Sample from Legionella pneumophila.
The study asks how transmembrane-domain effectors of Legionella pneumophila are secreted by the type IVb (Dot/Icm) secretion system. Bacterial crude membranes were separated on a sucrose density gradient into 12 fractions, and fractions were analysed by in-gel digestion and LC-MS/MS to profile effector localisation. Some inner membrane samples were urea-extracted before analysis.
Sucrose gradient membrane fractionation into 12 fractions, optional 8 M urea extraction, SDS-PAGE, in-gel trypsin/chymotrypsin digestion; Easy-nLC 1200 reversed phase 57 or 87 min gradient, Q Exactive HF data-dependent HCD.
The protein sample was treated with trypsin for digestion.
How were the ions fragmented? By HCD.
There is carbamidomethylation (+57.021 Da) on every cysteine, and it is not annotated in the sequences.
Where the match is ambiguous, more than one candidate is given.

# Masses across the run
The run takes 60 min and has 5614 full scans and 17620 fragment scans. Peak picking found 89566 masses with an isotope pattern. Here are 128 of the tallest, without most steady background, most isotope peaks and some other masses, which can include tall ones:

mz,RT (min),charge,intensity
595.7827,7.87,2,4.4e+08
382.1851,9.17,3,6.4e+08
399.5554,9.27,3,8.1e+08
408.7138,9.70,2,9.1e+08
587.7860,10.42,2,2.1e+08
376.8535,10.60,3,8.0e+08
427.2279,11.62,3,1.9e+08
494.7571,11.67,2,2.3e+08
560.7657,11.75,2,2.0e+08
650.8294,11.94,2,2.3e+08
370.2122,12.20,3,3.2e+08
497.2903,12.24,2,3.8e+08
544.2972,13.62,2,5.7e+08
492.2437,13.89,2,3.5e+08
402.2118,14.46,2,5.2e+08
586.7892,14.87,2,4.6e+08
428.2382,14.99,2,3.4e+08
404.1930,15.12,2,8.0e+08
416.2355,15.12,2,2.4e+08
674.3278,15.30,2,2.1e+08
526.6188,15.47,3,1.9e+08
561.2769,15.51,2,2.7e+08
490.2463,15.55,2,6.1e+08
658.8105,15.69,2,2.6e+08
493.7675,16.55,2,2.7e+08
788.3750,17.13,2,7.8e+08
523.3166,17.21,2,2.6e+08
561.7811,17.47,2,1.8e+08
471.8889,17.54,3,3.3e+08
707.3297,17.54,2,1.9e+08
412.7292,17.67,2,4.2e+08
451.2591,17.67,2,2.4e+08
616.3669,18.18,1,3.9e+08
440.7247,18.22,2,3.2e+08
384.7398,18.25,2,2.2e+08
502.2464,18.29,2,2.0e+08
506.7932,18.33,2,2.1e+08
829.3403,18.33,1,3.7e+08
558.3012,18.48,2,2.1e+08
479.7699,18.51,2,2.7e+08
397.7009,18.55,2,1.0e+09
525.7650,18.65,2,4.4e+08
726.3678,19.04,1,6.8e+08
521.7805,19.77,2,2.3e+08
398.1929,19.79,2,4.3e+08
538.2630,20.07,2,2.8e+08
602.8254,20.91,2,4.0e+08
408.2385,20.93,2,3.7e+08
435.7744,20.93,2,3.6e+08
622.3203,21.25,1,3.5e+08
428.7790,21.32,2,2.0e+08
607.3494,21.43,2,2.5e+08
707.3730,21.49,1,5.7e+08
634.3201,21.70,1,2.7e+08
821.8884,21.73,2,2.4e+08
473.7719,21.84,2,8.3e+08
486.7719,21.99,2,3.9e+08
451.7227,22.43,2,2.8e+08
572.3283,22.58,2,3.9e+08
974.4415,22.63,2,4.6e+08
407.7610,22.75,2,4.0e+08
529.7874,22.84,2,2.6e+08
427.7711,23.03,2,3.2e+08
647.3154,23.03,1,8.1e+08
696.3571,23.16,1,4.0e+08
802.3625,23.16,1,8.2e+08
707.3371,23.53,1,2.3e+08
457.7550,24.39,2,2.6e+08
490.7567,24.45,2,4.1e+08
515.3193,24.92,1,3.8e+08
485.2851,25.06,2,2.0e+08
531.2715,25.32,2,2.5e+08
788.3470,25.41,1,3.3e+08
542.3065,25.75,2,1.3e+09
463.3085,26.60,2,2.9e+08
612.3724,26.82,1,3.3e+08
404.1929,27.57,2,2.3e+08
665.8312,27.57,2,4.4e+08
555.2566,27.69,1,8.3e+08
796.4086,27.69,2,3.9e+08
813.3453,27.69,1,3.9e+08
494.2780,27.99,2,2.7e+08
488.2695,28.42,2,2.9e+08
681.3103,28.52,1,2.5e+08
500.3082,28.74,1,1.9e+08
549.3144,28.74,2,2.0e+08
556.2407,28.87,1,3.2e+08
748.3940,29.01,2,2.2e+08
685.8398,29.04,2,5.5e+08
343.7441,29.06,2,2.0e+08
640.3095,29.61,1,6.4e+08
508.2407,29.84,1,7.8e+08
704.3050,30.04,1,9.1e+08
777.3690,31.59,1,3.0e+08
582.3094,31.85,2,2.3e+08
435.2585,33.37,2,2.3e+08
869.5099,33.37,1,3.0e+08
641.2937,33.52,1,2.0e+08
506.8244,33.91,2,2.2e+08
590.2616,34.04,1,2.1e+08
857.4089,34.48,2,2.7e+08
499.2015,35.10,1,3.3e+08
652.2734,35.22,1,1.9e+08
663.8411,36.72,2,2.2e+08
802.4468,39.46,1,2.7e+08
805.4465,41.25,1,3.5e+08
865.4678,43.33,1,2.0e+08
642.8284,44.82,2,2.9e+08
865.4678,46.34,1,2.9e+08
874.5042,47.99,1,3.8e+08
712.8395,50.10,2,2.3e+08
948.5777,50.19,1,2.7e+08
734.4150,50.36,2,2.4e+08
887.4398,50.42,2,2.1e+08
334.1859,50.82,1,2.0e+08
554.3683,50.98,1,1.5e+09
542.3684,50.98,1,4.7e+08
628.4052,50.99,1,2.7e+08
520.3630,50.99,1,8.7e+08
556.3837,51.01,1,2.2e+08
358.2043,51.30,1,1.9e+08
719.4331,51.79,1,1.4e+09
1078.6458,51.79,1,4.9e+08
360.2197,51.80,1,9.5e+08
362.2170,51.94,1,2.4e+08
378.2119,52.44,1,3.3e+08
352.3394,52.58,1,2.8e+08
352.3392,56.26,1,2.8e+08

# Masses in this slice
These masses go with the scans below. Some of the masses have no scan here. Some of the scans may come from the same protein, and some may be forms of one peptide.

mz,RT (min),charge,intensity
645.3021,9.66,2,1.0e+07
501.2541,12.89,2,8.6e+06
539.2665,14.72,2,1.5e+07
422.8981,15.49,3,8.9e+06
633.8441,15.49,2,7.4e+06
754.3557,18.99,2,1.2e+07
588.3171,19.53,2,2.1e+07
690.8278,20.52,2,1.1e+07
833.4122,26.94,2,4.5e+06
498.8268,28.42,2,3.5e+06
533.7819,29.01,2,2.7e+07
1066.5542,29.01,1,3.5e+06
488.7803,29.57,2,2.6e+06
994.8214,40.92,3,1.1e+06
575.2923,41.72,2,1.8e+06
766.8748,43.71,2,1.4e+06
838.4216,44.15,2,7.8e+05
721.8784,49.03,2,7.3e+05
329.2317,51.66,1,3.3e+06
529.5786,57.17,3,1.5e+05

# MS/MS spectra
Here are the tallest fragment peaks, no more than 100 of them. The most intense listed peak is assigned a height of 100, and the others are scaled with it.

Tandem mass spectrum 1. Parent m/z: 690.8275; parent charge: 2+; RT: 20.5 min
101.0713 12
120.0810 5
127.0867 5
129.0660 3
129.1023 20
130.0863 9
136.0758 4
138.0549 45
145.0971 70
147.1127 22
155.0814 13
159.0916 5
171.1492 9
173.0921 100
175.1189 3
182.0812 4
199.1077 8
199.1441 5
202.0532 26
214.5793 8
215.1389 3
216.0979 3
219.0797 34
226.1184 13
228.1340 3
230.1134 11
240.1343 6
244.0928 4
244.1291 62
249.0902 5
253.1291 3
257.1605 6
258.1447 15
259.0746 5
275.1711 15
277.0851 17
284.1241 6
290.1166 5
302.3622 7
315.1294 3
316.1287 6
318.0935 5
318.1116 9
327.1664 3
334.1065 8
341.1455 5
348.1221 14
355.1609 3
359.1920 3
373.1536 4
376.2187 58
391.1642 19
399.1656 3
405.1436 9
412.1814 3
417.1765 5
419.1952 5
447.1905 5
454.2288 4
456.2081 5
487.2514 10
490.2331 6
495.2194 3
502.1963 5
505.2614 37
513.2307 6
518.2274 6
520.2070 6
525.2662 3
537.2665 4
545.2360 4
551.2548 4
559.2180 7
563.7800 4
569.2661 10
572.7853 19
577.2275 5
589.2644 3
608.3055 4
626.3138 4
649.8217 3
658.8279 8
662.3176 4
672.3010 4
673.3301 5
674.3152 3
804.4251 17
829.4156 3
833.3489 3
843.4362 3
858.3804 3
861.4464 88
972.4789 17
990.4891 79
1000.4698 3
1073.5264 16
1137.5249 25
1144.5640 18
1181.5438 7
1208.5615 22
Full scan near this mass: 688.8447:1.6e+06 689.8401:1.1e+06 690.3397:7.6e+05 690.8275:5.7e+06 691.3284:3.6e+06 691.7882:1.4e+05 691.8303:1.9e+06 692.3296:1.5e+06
What it could be:
1. TAAM(+15.99)EGIWETQK, 0.99
Protein: Cytochrome ubiquinol oxidase subunit I (JBJ86_06975, A0AAN5PFJ1)
Peak identities:
* 173.0921 = b(2)
* 861.4464 = y(7)
* 990.4891 = y(8)
* 145.0971 = a(2)
* 244.1291 = b(3)
* 376.2187 = y(3)
* 505.2614 = y(4)
* 219.0797 = internal AM(+15.99)
* 1137.5249 = y(9)
* 147.1127 = y(1)
* 1208.5615 = y(10)
* 129.1023 = y(1)-18
* 391.1642 = b(4)
* 1144.5640 = y(10)-64
* 804.4251 = y(6)
* 972.4789 = y(8)-18
* 277.0851 = internal M(+15.99)E
* 1073.5264 = y(9)-64
* 275.1711 = y(2)
* 258.1447 = y(2)-17
* 348.1221 = internal AM(+15.99)E
* 155.0814 = b(2)-18
* 226.1184 = b(3)-18
* 101.0713 = immonium Q
* 230.1134 = internal TQ
* 569.2661 = y(9)^2
* 487.2514 = y(4)-18
* 130.0863 = y(1)-17
* 405.1436 = internal AM(+15.99)EG
* 334.1065 = internal M(+15.99)EG
* 658.8279 = parent-64^2
* 559.2180 = b(6)-18
* 257.1605 = y(2)-18
* 316.1287 = internal WE
* 513.2307 = b(6)-64
* 520.2070 = b(5)
* 447.1905 = internal M(+15.99)EGI
* 249.0902 = internal M(+15.99)E-28
* 159.0916 = immonium W
* 259.0746 = internal M(+15.99)E-18
* 290.1166 = internal AAM(+15.99)
* 502.1963 = b(5)-18
* 417.1765 = internal WET
* 673.3301 = y(5)-18
* 577.2275 = b(6)
* 456.2081 = b(5)-64
* 626.3138 = b(7)-64
* 373.1536 = b(4)-18
* 537.2665 = y(9)-64^2
* 672.3010 = b(7)-18
* 545.2360 = internal WETQ
* 327.1664 = b(4)-64
* 858.3804 = b(8)-18
* 399.1656 = internal WET-18
* 674.3152 = y(5)-17
* 359.1920 = y(3)-17
* 843.4362 = y(7)-18

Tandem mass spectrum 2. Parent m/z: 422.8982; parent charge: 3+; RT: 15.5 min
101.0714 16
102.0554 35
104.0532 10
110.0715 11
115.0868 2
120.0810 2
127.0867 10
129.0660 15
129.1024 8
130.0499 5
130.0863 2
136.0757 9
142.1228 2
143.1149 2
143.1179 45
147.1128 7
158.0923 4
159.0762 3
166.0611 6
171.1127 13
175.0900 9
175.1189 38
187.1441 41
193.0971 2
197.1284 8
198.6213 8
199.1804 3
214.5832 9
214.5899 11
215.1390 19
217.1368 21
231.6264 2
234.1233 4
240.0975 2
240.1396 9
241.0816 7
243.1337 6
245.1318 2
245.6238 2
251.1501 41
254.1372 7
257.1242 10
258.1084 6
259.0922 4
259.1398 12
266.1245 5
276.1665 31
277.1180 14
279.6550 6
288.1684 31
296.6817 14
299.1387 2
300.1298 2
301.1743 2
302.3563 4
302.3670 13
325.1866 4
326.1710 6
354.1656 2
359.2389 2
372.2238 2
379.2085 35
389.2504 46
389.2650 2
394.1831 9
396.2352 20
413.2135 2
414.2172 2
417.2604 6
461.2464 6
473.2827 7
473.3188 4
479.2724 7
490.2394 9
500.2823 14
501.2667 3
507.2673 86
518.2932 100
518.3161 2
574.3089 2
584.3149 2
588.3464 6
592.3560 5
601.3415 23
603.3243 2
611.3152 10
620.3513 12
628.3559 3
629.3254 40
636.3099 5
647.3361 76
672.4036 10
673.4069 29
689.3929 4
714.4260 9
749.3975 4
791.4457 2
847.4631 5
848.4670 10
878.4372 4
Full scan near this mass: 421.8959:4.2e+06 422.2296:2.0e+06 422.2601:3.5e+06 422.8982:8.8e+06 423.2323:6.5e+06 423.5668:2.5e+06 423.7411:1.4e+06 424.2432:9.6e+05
What it could be:
1. IHQQIEELTR, 0.99
Protein: Ribonucleoside-diphosphate reductase (JBJ86_08090, A0A129JNG0)
Peak identities:
* 518.2932 = y(4)
* 507.2673 = b(4)
* 647.3361 = y(5)
* 389.2504 = y(3)
* 187.1441 = internal LT-28
* 251.1501 = b(2)
* 629.3254 = y(5)-18
* 175.1189 = y(1)
* 379.2085 = b(3)
* 102.0554 = immonium E
* 276.1665 = y(2)
* 215.1390 = internal LT
* 101.0714 = immonium Q
* 500.2823 = y(4)-18
* 259.1398 = y(2)-17
* 620.3513 = b(5)
* 110.0715 = immonium H
* 257.1242 = internal QQ
* 490.2394 = b(4)-17
* 394.1831 = internal HQQ
* 197.1284 = internal LT-18
* 479.2724 = a(4)
* 241.0816 = internal EE-18
* 254.1372 = b(4)^2
* 243.1337 = internal IE
* 592.3560 = a(5)
* 266.1245 = internal HQ
* 878.4372 = b(7)
* 158.0923 = y(1)-17
* 259.0922 = internal EE
* 749.3975 = b(6)
* 501.2667 = y(4)-17
* 245.1318 = b(4)-18^2
* 372.2238 = y(3)-17
* 245.6238 = b(4)-17^2
* 603.3243 = b(5)-17

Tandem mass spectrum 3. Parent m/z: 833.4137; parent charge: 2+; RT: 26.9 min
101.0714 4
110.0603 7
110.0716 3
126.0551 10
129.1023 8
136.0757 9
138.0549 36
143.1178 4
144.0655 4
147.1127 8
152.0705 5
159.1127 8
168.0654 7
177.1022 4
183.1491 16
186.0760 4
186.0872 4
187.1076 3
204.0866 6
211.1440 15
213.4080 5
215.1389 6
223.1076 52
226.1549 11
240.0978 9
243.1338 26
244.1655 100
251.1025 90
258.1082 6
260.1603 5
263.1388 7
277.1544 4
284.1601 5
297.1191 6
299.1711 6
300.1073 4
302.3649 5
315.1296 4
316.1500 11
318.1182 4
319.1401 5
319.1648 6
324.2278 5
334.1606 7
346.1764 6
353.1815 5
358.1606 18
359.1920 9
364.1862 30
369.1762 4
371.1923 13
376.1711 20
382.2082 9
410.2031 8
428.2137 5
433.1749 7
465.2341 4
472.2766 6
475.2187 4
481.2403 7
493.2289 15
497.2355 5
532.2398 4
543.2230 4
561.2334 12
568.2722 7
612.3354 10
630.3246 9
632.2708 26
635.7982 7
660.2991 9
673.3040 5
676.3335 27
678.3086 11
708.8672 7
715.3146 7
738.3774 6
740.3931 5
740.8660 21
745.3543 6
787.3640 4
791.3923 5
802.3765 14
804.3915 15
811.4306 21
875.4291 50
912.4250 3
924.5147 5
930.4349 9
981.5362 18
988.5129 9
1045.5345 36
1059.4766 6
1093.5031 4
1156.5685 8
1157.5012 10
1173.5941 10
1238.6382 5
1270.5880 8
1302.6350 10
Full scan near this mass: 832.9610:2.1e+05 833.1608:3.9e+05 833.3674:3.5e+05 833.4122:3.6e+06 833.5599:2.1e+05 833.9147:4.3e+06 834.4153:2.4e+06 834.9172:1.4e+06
What it could be:
1. SYIEQGIAQGM(+15.99)LDPK, 0.99
Protein: Ribonucleoside-diphosphate reductase (JBJ86_08090, A0A129JNG0)
Peak identities:
* 244.1655 = y(2)
* 251.1025 = b(2)
* 223.1076 = a(2)
* 875.4291 = y(8)
* 1045.5345 = y(10)
* 364.1862 = b(3)
* 676.3335 = y(6)
* 243.1338 = internal IE
* 811.4306 = y(8)-64
* 981.5362 = y(10)-64
* 804.3915 = y(7)
* 493.2289 = b(4)
* 371.1923 = internal IEQ
* 226.1549 = y(2)-18
* 678.3086 = b(6)
* 1302.6350 = y(12)
* 1173.5941 = y(11)
* 612.3354 = y(6)-64
* 359.1920 = y(3)
* 988.5129 = y(9)
* 660.2991 = b(6)-18
* 136.0757 = immonium Y
* 240.0978 = internal EQ-18
* 147.1127 = y(1)
* 129.1023 = y(1)-18
* 1156.5685 = y(11)-17
* 433.1749 = internal GM(+15.99)LD
* 299.1711 = internal QGI
* 258.1082 = internal EQ
* 215.1389 = internal IE-28
* 297.1191 = internal EQG-18
* 346.1764 = b(3)-18
* 472.2766 = y(4)
* 428.2137 = internal IEQG
* 924.5147 = y(9)-64
* 740.3931 = y(7)-64
* 791.3923 = b(7)
* 353.1815 = internal IEQ-18
* 1238.6382 = y(12)-64
* 315.1296 = internal EQG
* 277.1544 = internal YI
* 186.0872 = internal QG
* 475.2187 = b(4)-18
* 465.2341 = a(4)
* 787.3640 = y(7)-17
* 101.0714 = immonium Q

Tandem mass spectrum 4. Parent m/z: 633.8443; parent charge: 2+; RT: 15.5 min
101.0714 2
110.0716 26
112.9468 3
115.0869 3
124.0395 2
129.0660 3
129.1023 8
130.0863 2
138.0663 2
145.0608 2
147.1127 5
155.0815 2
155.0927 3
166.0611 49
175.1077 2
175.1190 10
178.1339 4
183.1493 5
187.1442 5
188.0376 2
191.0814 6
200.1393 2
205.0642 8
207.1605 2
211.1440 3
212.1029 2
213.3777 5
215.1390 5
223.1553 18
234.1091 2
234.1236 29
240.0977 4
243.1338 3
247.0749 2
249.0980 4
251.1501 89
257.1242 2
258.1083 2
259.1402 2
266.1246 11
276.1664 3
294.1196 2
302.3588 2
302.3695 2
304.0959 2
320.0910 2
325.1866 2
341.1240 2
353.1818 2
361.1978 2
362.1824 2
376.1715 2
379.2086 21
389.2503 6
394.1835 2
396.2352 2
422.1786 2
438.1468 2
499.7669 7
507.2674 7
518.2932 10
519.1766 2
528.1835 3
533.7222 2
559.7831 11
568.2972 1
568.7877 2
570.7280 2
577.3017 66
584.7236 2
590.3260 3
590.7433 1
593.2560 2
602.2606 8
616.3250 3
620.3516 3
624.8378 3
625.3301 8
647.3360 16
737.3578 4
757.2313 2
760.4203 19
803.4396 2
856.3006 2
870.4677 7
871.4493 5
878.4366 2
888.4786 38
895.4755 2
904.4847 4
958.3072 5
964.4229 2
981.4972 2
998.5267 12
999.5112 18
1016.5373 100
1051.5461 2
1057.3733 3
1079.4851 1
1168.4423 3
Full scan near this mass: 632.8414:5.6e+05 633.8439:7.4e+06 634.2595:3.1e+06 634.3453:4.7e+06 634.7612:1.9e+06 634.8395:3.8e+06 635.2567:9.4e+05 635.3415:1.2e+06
The same neutral mass as scan 2, in a different charge state and at about the same time. Shared peaks include that scan's b(4), b(5), b(7), y(1), y(2), y(3), y(4) and y(5).
What it could be:
1. IHQQIEELTR, 0.99
Protein: Ribonucleoside-diphosphate reductase (JBJ86_08090, A0A129JNG0)
Peak identities:
* 1016.5373 = y(8)
* 251.1501 = b(2)
* 577.3017 = y(9)^2
* 888.4786 = y(7)
* 110.0716 = immonium H
* 379.2086 = b(3)
* 760.4203 = y(6)
* 999.5112 = y(8)-17
* 223.1553 = a(2)
* 647.3360 = y(5)
* 998.5267 = y(8)-18
* 266.1246 = internal HQ
* 175.1190 = y(1)
* 518.2932 = y(4)
* 625.3301 = parent-17^2
* 870.4677 = y(7)-18
* 499.7669 = y(8)-18^2
* 507.2674 = b(4)
* 389.2503 = y(3)
* 871.4493 = y(7)-17
* 187.1442 = internal LT-28
* 215.1390 = internal LT
* 276.1664 = y(2)
* 243.1338 = internal IE
* 620.3516 = b(5)
* 624.8378 = parent-18^2
* 878.4366 = b(7)
* 257.1242 = internal QQ
* 361.1978 = b(3)-18
* 394.1835 = internal HQQ
* 568.7877 = y(9)-17^2
* 362.1824 = b(3)-17
* 259.1402 = y(2)-17
* 101.0714 = immonium Q
* 568.2972 = y(9)-18^2

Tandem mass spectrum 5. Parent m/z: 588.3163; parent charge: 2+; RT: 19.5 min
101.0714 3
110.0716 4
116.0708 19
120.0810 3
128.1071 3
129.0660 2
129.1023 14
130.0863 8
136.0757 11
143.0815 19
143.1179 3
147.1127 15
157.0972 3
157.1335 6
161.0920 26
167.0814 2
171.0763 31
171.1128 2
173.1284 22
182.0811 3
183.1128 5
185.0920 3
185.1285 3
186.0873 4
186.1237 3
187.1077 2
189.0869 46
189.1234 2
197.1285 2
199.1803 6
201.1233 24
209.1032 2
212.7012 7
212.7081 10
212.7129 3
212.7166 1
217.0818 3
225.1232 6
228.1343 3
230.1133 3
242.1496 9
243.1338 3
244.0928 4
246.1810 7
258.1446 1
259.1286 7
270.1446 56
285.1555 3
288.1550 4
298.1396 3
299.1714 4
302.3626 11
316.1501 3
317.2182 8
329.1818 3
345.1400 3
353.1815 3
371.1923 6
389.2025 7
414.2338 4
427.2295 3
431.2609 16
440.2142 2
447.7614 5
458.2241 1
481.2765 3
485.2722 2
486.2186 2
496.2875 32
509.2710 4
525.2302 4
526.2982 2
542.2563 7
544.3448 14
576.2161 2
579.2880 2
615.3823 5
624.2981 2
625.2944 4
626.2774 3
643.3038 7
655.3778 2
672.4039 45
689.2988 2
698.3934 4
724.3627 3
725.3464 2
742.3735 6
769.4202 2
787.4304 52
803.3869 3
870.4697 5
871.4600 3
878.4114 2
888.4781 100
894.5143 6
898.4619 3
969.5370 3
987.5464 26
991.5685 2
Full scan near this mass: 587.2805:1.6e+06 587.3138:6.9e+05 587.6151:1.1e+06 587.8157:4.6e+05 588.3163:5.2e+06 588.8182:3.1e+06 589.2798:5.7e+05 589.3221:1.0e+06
What it could be:
1. STVTDGALNAVK, 0.99
Protein: Ribonucleoside-diphosphate reductase (JBJ86_08090, A0A129JNG0)
Peak identities:
* 888.4781 = y(9)
* 270.1446 = b(3)-18
* 787.4304 = y(8)
* 189.0869 = b(2)
* 672.4039 = y(7)
* 171.0763 = b(2)-18
* 161.0920 = a(2)
* 987.5464 = y(10)
* 201.1233 = internal TV
* 173.1284 = internal TV-28
* 431.2609 = y(4)
* 147.1127 = y(1)
* 129.1023 = y(1)-18
* 544.3448 = y(5)
* 242.1496 = internal GAL
* 130.0863 = y(1)-17
* 317.2182 = y(3)
* 246.1810 = y(2)
* 389.2025 = b(4)
* 371.1923 = b(4)-18
* 157.1335 = internal AL-28
* 870.4697 = y(9)-18
* 615.3823 = y(6)
* 183.1128 = internal TV-18
* 186.0873 = internal NA
* 299.1714 = internal ALN
* 288.1550 = b(3)
* 244.0928 = internal DGA
* 414.2338 = y(4)-17
* 143.1179 = internal AV-28
* 298.1396 = internal VTD-18
* 185.1285 = internal AL
* 228.1343 = internal LN
* 217.0818 = internal TD
* 345.1400 = internal TDGA
* 285.1555 = internal NAV
* 101.0714 = internal GA-28
* 969.5370 = y(10)-18
* 316.1501 = internal VTD
* 655.3778 = y(7)-17
* 485.2722 = y(10)-18^2
* 129.0660 = internal GA
* 486.2186 = b(5)-18
* 171.1128 = internal AV
* 769.4202 = y(8)-18

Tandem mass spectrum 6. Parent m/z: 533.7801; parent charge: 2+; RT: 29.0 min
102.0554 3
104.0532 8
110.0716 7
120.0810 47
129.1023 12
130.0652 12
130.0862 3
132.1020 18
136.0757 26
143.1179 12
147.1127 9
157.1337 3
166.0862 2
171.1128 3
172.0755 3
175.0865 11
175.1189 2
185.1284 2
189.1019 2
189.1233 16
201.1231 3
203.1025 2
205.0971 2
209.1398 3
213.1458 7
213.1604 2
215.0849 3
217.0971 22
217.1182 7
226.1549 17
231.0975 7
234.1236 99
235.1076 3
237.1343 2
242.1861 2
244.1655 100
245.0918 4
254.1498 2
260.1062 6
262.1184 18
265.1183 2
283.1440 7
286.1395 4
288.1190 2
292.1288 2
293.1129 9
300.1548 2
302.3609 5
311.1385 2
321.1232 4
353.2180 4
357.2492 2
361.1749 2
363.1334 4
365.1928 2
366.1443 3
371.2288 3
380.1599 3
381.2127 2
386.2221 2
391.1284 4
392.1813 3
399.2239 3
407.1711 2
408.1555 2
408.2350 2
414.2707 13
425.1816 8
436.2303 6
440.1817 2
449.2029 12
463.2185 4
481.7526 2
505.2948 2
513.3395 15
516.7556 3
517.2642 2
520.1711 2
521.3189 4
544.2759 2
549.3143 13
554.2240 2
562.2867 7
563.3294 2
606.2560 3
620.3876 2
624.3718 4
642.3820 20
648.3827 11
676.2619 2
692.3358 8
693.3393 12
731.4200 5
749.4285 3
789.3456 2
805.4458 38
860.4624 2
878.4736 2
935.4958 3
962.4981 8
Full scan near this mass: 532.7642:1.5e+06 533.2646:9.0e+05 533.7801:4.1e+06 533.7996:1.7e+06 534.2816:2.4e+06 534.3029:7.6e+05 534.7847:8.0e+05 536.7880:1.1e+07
What it could be:
1. NFYEVGIPK, 0.99
Protein: Cytochrome ubiquinol oxidase subunit I (JBJ86_06975, A0AAN5PFJ1)
Peak identities:
* 244.1655 = y(2)
* 234.1236 = a(2)
* 120.0810 = immonium F
* 805.4458 = y(7)
* 136.0757 = immonium Y
* 642.3820 = y(6)
* 262.1184 = b(2)
* 226.1549 = y(2)-18
* 513.3395 = y(5)
* 414.2707 = y(4)
* 143.1179 = internal GI-28
* 129.1023 = y(1)-18
* 449.2029 = internal YEVG
* 293.1129 = internal YE
* 147.1127 = y(1)
* 425.1816 = b(3)
* 283.1440 = internal FY-28
* 624.3718 = y(6)-18
* 286.1395 = internal EVG
* 245.0918 = b(2)-17
* 392.1813 = internal YEV
* 399.2239 = internal EVGI
* 171.1128 = internal GI
* 102.0554 = immonium E
* 130.0862 = y(1)-17
* 265.1183 = internal YE-28
* 357.2492 = y(3)
* 408.1555 = b(3)-17
* 311.1385 = internal FY
* 554.2240 = b(4)
* 407.1711 = b(3)-18
* 440.1817 = internal FYE

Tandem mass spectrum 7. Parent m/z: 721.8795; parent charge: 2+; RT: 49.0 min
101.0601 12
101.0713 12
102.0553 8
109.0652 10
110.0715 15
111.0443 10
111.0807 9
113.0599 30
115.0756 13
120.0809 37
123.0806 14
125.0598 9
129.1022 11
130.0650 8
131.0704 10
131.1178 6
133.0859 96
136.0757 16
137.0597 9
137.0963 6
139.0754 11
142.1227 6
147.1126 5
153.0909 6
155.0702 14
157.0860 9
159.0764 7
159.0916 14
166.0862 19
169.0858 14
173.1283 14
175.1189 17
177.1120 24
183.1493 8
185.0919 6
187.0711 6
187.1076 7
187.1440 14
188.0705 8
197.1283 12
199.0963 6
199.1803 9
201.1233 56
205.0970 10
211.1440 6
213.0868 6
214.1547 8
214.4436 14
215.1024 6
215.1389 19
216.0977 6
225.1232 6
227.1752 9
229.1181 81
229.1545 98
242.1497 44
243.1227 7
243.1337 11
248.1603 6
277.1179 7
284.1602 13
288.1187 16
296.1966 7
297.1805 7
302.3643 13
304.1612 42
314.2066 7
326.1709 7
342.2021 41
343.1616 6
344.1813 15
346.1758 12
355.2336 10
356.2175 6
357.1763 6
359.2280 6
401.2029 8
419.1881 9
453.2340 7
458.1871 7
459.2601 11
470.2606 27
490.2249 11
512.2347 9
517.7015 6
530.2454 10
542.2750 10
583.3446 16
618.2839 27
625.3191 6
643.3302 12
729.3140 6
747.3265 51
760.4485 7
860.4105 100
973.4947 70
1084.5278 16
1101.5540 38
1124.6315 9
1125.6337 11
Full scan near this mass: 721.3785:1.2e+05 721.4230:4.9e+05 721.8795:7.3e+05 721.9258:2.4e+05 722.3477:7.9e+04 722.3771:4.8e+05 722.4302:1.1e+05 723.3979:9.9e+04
What it could be:
1. DLIQILEQADER, 0.99
Protein: Dot/Icm T4SS effector (NCTC12000_00103, A0A378K0B3)
Peak identities:
* 860.4105 = y(7)
* 229.1181 = b(2)
* 973.4947 = y(8)
* 201.1233 = a(2)
* 747.3265 = y(6)
* 304.1612 = y(2)
* 342.2021 = b(3)
* 1101.5540 = y(9)
* 618.2839 = y(5)
* 470.2606 = b(4)
* 175.1189 = y(1)
* 583.3446 = b(5)
* 1084.5278 = y(9)-17
* 101.0713 = immonium Q
* 490.2249 = y(4)
* 542.2750 = y(9)-18^2
* 355.2336 = internal LIQ
* 419.1881 = y(3)
* 102.0553 = immonium E
* 314.2066 = a(3)
* 453.2340 = b(4)-17
* 729.3140 = y(6)-18
* 356.2175 = internal ILE

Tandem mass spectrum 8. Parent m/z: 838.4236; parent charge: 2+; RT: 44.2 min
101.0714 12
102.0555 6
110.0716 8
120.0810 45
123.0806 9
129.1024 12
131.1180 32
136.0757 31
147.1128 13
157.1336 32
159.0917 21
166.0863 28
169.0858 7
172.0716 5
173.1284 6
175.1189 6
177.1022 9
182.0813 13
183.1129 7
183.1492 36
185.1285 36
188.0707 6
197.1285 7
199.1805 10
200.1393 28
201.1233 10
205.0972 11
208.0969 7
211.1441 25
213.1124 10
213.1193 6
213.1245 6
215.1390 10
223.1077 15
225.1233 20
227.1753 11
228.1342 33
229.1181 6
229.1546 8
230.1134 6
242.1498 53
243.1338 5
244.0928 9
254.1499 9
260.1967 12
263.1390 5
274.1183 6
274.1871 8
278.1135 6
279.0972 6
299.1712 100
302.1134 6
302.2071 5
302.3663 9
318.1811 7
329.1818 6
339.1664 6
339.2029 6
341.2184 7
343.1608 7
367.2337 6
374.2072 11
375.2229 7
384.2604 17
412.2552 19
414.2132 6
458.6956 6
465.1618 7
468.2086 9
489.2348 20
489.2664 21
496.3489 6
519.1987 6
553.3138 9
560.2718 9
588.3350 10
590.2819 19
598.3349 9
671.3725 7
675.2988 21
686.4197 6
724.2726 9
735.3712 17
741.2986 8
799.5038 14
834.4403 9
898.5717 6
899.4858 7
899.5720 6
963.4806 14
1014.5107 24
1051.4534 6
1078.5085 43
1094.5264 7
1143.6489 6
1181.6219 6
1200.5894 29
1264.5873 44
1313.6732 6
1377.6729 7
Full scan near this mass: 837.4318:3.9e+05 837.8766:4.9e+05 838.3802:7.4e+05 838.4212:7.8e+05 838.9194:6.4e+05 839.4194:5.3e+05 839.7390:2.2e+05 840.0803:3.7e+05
What it could be:
1. ALNLWDEVM(+15.99)VNDLK, 0.99
Protein: Ribonucleoside-diphosphate reductase (JBJ86_08090, A0A129JNG0)
Peak identities:
* 299.1712 = b(3)
* 1264.5873 = y(10)
* 1078.5085 = y(9)
* 185.1285 = b(2)
* 157.1336 = a(2)
* 1200.5894 = y(10)-64
* 1014.5107 = y(9)-64
* 159.0917 = immonium W
* 489.2664 = y(4)
* 412.2552 = b(4)
* 735.3712 = y(6)
* 384.2604 = a(4)
* 963.4806 = y(8)
* 147.1128 = y(1)
* 129.1024 = y(1)-18
* 260.1967 = y(2)
* 588.3350 = y(5)
* 834.4403 = y(7)
* 598.3349 = b(5)
* 671.3725 = y(6)-64
* 343.1608 = internal NDL
* 1377.6729 = y(11)
* 375.2229 = y(3)
* 341.2184 = internal LNL
* 899.4858 = y(8)-64
* 414.2132 = internal NLW
* 102.0555 = immonium E
* 1313.6732 = y(11)-64

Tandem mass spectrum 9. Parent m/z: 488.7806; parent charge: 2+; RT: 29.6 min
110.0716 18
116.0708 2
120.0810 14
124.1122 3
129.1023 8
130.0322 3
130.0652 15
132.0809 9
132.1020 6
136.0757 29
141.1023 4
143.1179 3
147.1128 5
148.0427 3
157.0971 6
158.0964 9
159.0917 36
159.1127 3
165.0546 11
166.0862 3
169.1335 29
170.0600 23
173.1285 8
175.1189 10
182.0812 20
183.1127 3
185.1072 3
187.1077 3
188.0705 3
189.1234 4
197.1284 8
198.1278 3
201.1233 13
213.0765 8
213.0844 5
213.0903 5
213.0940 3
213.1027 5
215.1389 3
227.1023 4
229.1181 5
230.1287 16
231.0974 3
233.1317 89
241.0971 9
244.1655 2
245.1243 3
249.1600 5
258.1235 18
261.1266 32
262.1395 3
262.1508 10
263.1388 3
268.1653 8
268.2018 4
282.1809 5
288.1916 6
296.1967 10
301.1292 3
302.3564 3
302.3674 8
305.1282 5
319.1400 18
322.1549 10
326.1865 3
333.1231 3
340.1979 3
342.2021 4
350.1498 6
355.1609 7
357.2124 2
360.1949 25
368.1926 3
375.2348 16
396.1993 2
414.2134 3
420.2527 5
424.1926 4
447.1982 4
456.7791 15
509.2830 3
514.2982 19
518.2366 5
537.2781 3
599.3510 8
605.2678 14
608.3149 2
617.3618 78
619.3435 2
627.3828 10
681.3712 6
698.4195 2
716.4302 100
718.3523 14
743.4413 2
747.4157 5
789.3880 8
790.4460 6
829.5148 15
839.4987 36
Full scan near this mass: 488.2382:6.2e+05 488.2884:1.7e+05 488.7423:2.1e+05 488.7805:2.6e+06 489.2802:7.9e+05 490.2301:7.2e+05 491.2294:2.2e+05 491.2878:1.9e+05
What it could be:
1. M(+15.99)LVELLSR, 0.85
2. another sequence or form, 0.15
Protein: Cytochrome ubiquinol oxidase subunit I (JBJ86_06975, A0AAN5PFJ1)
Peak identities:
* 716.4302 = y(6)
* 233.1317 = a(2)
* 617.3618 = y(5)
* 261.1266 = b(2)
* 360.1949 = b(3)
* 375.2348 = y(3)
* 829.5148 = y(7)
* 456.7791 = parent-64^2
* 175.1189 = y(1)
* 296.1967 = b(3)-64
* 262.1508 = y(2)
* 197.1284 = b(2)-64
* 599.3510 = y(5)-18
* 342.2021 = internal LVE
* 245.1243 = y(2)-17
* 698.4195 = y(6)-18

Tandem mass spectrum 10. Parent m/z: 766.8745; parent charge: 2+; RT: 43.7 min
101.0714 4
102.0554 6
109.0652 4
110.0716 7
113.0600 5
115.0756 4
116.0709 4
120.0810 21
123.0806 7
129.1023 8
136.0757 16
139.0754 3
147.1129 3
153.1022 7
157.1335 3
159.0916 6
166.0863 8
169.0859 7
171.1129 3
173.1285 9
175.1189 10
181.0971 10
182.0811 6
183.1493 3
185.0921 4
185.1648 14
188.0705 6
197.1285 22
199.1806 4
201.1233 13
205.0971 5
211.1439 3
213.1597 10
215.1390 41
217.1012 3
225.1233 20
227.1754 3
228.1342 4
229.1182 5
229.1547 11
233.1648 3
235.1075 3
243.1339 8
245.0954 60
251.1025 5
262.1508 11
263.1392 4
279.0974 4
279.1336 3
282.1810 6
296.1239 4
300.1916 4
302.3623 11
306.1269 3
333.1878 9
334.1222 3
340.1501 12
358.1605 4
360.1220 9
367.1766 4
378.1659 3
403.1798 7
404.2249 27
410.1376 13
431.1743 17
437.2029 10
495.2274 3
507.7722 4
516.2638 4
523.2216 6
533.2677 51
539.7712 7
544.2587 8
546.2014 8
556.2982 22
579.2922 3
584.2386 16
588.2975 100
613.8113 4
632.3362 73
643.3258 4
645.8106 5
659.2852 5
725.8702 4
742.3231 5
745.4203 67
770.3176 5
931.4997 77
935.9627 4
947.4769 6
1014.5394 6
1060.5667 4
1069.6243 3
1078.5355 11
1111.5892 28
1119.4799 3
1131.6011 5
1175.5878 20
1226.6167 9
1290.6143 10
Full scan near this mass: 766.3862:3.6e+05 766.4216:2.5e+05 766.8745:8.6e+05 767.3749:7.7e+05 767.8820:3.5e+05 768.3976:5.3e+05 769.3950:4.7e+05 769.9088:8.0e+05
What it could be:
1. EIDPM(+15.99)WLVEAASR, 0.99
Protein: Ribonucleoside-diphosphate reductase (JBJ86_08090, A0A129JNG0)
Peak identities:
* 588.2975 = y(10)^2
* 931.4997 = y(8)
* 632.3362 = y(6)
* 745.4203 = y(7)
* 245.0954 = internal PM(+15.99)
* 533.2677 = y(5)
* 215.1390 = a(2)
* 1111.5892 = y(10)-64
* 404.2249 = y(4)
* 556.2982 = y(10)-64^2
* 225.1233 = b(2)-18
* 1175.5878 = y(10)
* 431.1743 = internal PM(+15.99)W
* 584.2386 = b(5)-18
* 185.1648 = internal LV-28
* 201.1233 = internal ID-28
* 340.1501 = b(3)-18
* 1078.5355 = y(9)
* 262.1508 = y(2)
* 437.2029 = b(4)-18
* 213.1597 = internal LV
* 175.1189 = y(1)
* 1290.6143 = y(11)
* 333.1878 = y(3)
* 1226.6167 = y(11)-64
* 360.1220 = internal DPM(+15.99)
* 544.2587 = internal PM(+15.99)WL
* 243.1339 = b(2)
* 546.2014 = internal DPM(+15.99)W
* 539.7712 = y(9)^2
* 159.0916 = immonium W
* 1014.5394 = y(9)-64
* 102.0554 = a(1)
* 229.1182 = internal ID
* 770.3176 = b(6)-18
* 645.8106 = y(11)^2
* 358.1605 = b(3)
* 643.3258 = internal PM(+15.99)WLV
* 507.7722 = y(9)-64^2
* 613.8113 = y(11)-64^2
* 334.1222 = internal M(+15.99)W
* 306.1269 = internal M(+15.99)W-28
* 579.2922 = y(10)-18^2
* 217.1012 = internal PM(+15.99)-28

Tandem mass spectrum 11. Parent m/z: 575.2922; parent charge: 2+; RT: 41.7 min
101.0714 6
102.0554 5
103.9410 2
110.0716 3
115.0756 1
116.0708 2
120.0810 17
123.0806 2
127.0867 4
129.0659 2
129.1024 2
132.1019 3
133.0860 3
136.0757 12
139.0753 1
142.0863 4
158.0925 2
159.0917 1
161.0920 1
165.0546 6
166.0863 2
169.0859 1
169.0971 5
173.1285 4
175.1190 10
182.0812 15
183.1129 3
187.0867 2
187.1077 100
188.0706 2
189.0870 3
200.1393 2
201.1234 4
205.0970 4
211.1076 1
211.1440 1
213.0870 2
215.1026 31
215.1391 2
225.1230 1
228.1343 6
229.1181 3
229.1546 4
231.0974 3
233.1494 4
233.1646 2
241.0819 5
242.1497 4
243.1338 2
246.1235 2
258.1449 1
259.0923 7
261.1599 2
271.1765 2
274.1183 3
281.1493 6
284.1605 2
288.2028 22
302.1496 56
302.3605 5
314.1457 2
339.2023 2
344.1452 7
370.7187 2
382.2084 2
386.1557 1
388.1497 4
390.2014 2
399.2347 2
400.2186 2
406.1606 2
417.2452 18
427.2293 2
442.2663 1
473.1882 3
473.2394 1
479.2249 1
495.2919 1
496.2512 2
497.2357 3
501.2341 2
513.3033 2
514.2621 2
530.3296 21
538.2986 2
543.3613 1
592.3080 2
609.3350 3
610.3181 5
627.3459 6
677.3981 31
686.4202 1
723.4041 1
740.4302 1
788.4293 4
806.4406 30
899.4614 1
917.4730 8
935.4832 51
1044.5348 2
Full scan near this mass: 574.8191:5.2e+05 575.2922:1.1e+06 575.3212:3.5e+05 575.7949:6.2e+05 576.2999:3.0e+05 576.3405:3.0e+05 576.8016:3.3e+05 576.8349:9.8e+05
What it could be:
1. DVEEFLELR, 0.99
Protein: Ribonucleoside-diphosphate reductase (JBJ86_08090, A0A129JNG0)
Peak identities:
* 187.1077 = a(2)
* 935.4832 = y(7)
* 677.3981 = y(5)
* 215.1026 = b(2)
* 806.4406 = y(6)
* 288.2028 = y(2)
* 530.3296 = y(4)
* 417.2452 = y(3)
* 120.0810 = immonium F
* 175.1190 = y(1)
* 917.4730 = y(7)-18
* 259.0923 = internal EE
* 344.1452 = b(3)
* 102.0554 = immonium E
* 241.0819 = internal EE-18
* 788.4293 = y(6)-18
* 388.1497 = internal EEF-18
* 201.1234 = internal VE-28
* 231.0974 = internal EE-28
* 473.1882 = b(4)
* 229.1181 = internal VE
* 243.1338 = internal LE
* 158.0925 = y(1)-17
* 271.1765 = y(2)-17
* 233.1646 = internal FL-28
* 215.1391 = internal LE-28
* 513.3033 = y(4)-17
* 406.1606 = internal EEF
* 399.2347 = y(3)-18
* 261.1599 = internal FL
* 400.2186 = y(3)-17
* 390.2014 = internal EFL
* 339.2023 = y(5)^2
* 225.1230 = internal LE-18
* 211.1076 = internal VE-18

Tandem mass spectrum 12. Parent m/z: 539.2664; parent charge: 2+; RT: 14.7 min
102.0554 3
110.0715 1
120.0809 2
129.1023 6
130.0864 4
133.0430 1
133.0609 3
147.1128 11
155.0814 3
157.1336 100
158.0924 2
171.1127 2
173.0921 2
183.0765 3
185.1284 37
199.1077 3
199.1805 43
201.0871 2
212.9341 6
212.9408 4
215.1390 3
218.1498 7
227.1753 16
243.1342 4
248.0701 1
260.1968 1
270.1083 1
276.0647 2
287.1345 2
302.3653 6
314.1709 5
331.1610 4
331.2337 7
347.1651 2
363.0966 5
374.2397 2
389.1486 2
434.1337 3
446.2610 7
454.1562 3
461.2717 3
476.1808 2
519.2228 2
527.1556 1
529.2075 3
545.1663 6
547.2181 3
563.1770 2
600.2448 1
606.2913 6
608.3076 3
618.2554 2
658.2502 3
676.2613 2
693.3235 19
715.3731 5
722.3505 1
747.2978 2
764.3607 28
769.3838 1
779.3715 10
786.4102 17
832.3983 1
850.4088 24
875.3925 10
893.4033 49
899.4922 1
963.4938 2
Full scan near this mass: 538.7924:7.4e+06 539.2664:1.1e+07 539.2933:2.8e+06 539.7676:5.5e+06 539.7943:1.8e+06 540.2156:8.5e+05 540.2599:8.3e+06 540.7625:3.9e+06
What it could be:
1. AIEASCDLAK, 0.99
Protein: Ribonucleoside-diphosphate reductase (JBJ86_08090, A0A129JNG0)
Peak identities:
* 157.1336 = a(2)
* 893.4033 = y(8)
* 185.1284 = b(2)
* 764.3607 = y(7)
* 693.3235 = y(6)
* 147.1128 = y(1)
* 875.3925 = y(8)-18
* 331.2337 = y(3)
* 446.2610 = y(4)
* 218.1498 = y(2)
* 129.1023 = y(1)-18
* 606.2913 = y(5)
* 363.0966 = internal SCD
* 314.1709 = b(3)
* 130.0864 = y(1)-17
* 243.1342 = internal IE
* 215.1390 = internal IE-28
* 434.1337 = internal ASCD
* 183.0765 = internal EA-18
* 102.0554 = immonium E
* 276.0647 = internal CD
* 476.1808 = internal SCDL
* 347.1651 = y(6)^2
* 747.2978 = b(7)
* 389.1486 = internal CDL
* 201.0871 = internal EA
* 173.0921 = internal EA-28
* 133.0430 = immonium C(cam)
* 248.0701 = internal SC

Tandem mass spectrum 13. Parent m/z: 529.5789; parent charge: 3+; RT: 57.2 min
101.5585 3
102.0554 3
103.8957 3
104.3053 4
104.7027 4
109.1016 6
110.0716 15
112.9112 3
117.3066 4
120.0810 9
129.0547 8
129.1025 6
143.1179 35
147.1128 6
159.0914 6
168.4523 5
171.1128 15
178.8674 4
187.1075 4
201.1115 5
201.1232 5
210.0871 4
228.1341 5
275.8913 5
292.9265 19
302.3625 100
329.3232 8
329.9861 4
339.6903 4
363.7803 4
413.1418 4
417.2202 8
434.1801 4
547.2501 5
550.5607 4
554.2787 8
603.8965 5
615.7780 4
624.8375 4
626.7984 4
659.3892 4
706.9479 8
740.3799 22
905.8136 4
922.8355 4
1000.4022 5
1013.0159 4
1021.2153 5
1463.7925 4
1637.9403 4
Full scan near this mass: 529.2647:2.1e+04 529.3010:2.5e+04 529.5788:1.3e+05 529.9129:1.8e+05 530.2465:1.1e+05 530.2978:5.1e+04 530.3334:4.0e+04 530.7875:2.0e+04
What it could be: not identified

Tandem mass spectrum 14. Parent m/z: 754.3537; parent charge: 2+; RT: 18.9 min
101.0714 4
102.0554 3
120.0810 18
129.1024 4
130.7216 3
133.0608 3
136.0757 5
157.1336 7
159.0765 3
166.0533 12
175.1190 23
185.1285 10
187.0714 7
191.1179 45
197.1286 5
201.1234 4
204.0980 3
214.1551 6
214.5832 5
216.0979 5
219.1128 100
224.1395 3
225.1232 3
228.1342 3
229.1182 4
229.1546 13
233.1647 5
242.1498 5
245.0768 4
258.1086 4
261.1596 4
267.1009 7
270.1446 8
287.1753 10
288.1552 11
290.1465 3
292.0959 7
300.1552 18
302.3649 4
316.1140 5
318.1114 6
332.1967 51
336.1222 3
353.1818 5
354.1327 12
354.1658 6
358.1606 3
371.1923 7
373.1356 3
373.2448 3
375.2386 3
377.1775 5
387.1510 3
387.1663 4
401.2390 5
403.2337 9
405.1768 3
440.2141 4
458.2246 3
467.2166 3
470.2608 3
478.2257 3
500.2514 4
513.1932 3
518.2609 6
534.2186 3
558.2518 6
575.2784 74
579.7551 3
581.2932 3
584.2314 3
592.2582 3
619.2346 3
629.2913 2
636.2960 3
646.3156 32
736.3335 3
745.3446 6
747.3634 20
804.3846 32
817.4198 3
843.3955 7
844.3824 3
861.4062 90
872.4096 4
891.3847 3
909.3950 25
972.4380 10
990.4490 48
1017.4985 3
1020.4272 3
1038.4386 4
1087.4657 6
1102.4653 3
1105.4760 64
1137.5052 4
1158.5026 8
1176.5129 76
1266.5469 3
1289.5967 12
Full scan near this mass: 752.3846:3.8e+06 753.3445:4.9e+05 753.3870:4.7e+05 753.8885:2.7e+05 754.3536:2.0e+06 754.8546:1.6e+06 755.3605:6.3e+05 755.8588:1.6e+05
What it could be:
1. AFIADEGGTAPTSDR, 0.99
Protein: Ribonucleoside-diphosphate reductase (JBJ86_08090, A0A129JNG0)
Peak identities:
* 219.1128 = b(2)
* 861.4062 = y(9)
* 1176.5129 = y(12)
* 575.2784 = y(5)
* 1105.4760 = y(11)
* 332.1967 = b(3)
* 990.4490 = y(10)
* 191.1179 = a(2)
* 804.3846 = y(8)
* 646.3156 = y(6)
* 175.1190 = y(1)
* 747.3634 = y(7)
* 300.1552 = internal IAD
* 120.0810 = immonium F
* 1289.5967 = y(13)
* 972.4380 = y(10)-18
* 185.1285 = internal IA
* 403.2337 = b(4)
* 270.1446 = internal TAP
* 1158.5026 = y(12)-18
* 187.0714 = internal AD
* 157.1336 = internal IA-28
* 371.1923 = internal TAPT
* 843.3955 = y(9)-18
* 558.2518 = y(5)-17
* 745.3446 = parent-18^2
* 1087.4657 = y(11)-18
* 518.2609 = b(5)
* 216.0979 = internal GGT
* 377.1775 = y(3)
* 233.1647 = internal FI-28
* 316.1140 = internal ADE
* 261.1596 = internal FI
* 500.2514 = b(5)-18
* 245.0768 = internal DE
* 844.3824 = b(9)-18
* 102.0554 = immonium E
* 478.2257 = y(4)
* 375.2386 = a(4)
* 159.0765 = internal GT
* 373.1356 = internal ADEG
* 636.2960 = y(13)-18^2
* 290.1465 = y(2)
* 579.7551 = y(12)-18^2
* 629.2913 = b(6)-18

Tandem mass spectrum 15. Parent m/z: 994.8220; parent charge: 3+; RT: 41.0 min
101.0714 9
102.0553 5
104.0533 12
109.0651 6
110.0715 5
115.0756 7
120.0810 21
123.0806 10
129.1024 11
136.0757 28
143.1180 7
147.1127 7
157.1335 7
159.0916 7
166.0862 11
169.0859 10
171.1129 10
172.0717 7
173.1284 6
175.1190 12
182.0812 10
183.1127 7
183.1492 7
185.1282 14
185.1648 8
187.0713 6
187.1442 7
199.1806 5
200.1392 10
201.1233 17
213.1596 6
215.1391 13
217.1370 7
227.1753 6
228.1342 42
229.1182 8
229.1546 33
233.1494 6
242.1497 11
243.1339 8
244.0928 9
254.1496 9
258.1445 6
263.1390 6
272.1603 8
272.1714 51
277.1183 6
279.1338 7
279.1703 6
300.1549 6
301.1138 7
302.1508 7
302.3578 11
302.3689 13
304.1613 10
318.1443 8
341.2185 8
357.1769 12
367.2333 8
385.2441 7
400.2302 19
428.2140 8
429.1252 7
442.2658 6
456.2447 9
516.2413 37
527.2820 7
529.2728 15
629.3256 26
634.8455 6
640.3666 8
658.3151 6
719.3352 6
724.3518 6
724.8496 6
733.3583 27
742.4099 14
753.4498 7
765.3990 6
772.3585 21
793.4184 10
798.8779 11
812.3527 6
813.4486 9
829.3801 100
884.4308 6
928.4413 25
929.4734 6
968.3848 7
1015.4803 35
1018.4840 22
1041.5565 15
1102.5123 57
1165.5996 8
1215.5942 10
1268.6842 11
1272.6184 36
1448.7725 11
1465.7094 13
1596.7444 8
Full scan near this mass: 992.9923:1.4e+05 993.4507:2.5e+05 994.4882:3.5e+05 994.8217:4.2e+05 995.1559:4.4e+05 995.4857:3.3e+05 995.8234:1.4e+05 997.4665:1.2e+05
What it could be:
1. LASLINTHEWNGEMIGLSSVGNEEQPR selected as M+1, 0.99
Protein: Cytochrome ubiquinol oxidase subunit I (JBJ86_06975, A0AAN5PFJ1)
Peak identities:
* 829.3801 = y(7)
* 1102.5123 = y(10)
* 272.1714 = y(2)
* 228.1342 = internal IN
* 1272.6184 = y(12)
* 1015.4803 = y(9)
* 733.3583 = b(13)^2
* 928.4413 = y(8)
* 772.3585 = y(6)
* 400.2302 = y(3)
* 201.1233 = internal SL
* 529.2728 = y(4)
* 185.1282 = b(2)
* 1465.7094 = b(13)
* 175.1190 = y(1)
* 104.0533 = immonium M
* 798.8779 = b(14)^2
* 171.1129 = internal IG
* 1215.5942 = y(11)
* 200.1392 = internal IN-28
* 254.1496 = b(3)-18
* 101.0714 = immonium Q
* 244.0928 = internal NE
* 1165.5996 = b(10)
* 1596.7444 = b(14)
* 272.1603 = b(3)
* 367.2333 = b(4)-18
* 341.2185 = internal LIN
* 159.0916 = immonium W
* 385.2441 = b(4)
* 157.1335 = a(2)
* 302.1508 = internal MIG
* 301.1138 = internal NGE
* 183.1127 = internal SL-18
* 172.0717 = internal NG
* 143.1180 = internal IG-28
* 173.1284 = internal SL-28
* 258.1445 = internal GLS
* 658.3151 = y(5)
* 724.8496 = b(13)-17^2
* 724.3518 = b(13)-18^2
* 227.1753 = internal LI
* 187.0713 = internal GE
* 442.2658 = internal LINT
* 812.3527 = y(7)-17
* 110.0715 = immonium H
* 199.1806 = internal LI-28
* 102.0553 = immonium E

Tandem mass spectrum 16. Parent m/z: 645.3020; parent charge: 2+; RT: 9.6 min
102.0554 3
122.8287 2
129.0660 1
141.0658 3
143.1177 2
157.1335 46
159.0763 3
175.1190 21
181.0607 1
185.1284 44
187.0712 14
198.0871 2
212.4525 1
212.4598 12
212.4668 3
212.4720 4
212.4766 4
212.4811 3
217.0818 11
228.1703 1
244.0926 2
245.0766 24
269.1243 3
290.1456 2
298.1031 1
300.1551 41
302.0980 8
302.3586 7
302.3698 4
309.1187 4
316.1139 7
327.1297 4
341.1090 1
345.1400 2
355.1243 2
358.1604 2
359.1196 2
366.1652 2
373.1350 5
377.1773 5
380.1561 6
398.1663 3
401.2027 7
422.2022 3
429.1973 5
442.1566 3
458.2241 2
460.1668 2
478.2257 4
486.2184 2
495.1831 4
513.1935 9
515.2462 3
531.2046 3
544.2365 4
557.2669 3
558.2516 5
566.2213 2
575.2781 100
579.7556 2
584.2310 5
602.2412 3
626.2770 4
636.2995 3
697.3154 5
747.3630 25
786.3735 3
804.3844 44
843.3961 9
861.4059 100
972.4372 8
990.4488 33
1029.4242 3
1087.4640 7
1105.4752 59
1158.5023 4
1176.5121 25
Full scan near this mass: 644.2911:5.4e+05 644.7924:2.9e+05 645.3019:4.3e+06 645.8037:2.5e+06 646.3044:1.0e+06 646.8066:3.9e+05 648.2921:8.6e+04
Against scan 14, this peptide measures about 218.10 Da lighter. The peaks in common include scan 14's y(4), y(5), y(7), y(8), y(9), y(10), y(11) and y(12). Shifted by that mass: scan 14's b(4) to 185.1284 (b(2) here), b(5) to 300.1551 (b(3) here).
What it could be:
1. IADEGGTAPTSDR, 0.99
Protein: Ribonucleoside-diphosphate reductase (JBJ86_08090, A0A129JNG0)
Peak identities:
* 861.4059 = y(9)
* 575.2781 = y(5)
* 1105.4752 = y(11)
* 157.1335 = a(2)
* 185.1284 = b(2)
* 804.3844 = y(8)
* 300.1551 = b(3)
* 990.4488 = y(10)
* 1176.5121 = y(12)
* 747.3630 = y(7)
* 245.0766 = internal DE
* 175.1190 = y(1)
* 187.0712 = internal AD
* 217.0818 = internal DE-28
* 843.3961 = y(9)-18
* 302.0980 = internal DEG
* 972.4372 = y(10)-18
* 1087.4640 = y(11)-18
* 316.1139 = internal ADE
* 401.2027 = a(4)
* 429.1973 = b(4)
* 697.3154 = b(8)-18
* 377.1773 = y(3)
* 373.1350 = internal ADEG
* 558.2516 = y(5)-17
* 478.2257 = y(4)
* 544.2365 = y(11)-18^2
* 626.2770 = b(7)-18
* 1158.5023 = y(12)-18
* 422.2022 = y(9)-18^2
* 557.2669 = y(5)-18
* 102.0554 = immonium E
* 159.0763 = internal GT
* 636.2995 = parent-18^2
* 786.3735 = y(8)-18
* 141.0658 = internal GT-18
* 290.1456 = y(2)
* 458.2241 = a(5)
* 359.1196 = internal DEGG
* 579.7556 = y(12)-18^2
* 244.0926 = internal EGG
* 345.1400 = internal EGGT
* 486.2184 = b(5)
* 298.1031 = internal ADE-18

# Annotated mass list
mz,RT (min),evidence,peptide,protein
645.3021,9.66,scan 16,IADEGGTAPTSDR,Ribonucleoside-diphosphate reductase (A0A129JNG0)
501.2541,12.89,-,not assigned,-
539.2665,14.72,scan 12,AIEASCDLAK,Ribonucleoside-diphosphate reductase (A0A129JNG0)
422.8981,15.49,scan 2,IHQQIEELTR,Ribonucleoside-diphosphate reductase (A0A129JNG0)
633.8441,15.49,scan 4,IHQQIEELTR,Ribonucleoside-diphosphate reductase (A0A129JNG0)
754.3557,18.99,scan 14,AFIADEGGTAPTSDR,Ribonucleoside-diphosphate reductase (A0A129JNG0)
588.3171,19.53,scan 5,STVTDGALNAVK,Ribonucleoside-diphosphate reductase (A0A129JNG0)
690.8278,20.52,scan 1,TAAM(+15.99)EGIWETQK,Cytochrome ubiquinol oxidase subunit I (A0AAN5PFJ1)
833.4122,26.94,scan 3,SYIEQGIAQGM(+15.99)LDPK,Ribonucleoside-diphosphate reductase (A0A129JNG0)
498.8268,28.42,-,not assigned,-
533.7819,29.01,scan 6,NFYEVGIPK,Cytochrome ubiquinol oxidase subunit I (A0AAN5PFJ1)
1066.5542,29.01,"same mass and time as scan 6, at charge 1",NFYEVGIPK,Cytochrome ubiquinol oxidase subunit I (A0AAN5PFJ1)
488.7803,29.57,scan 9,M(+15.99)LVELLSR,Cytochrome ubiquinol oxidase subunit I (A0AAN5PFJ1)
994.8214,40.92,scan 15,LASLINTHEWNGEMIGLSSVGNEEQPR selected as M+1,Cytochrome ubiquinol oxidase subunit I (A0AAN5PFJ1)
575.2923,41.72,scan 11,DVEEFLELR,Ribonucleoside-diphosphate reductase (A0A129JNG0)
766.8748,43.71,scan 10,EIDPM(+15.99)WLVEAASR,Ribonucleoside-diphosphate reductase (A0A129JNG0)
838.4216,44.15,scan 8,ALNLWDEVM(+15.99)VNDLK,Ribonucleoside-diphosphate reductase (A0A129JNG0)
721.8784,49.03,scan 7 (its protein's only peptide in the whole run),DLIQILEQADER,Dot/Icm T4SS effector (A0A378K0B3) (rests on one peptide)
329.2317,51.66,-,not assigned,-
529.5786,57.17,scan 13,not assigned,-

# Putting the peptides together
- Scans 1, 6, 9 and 15: 4 peptides of Cytochrome ubiquinol oxidase subunit I (JBJ86_06975, A0AAN5PFJ1). These scans cover residues 1-8, 250-261 and 278-313 of its 456 residues.
- Scans 2, 3, 4, 5, 8, 10, 11, 12, 14 and 16: 9 peptides of Ribonucleoside-diphosphate reductase (JBJ86_08090, A0A129JNG0). These scans cover residues 51-75, 254-268, 454-462, 690-699, 809-822, 847-859 and 911-922 of its 942 residues.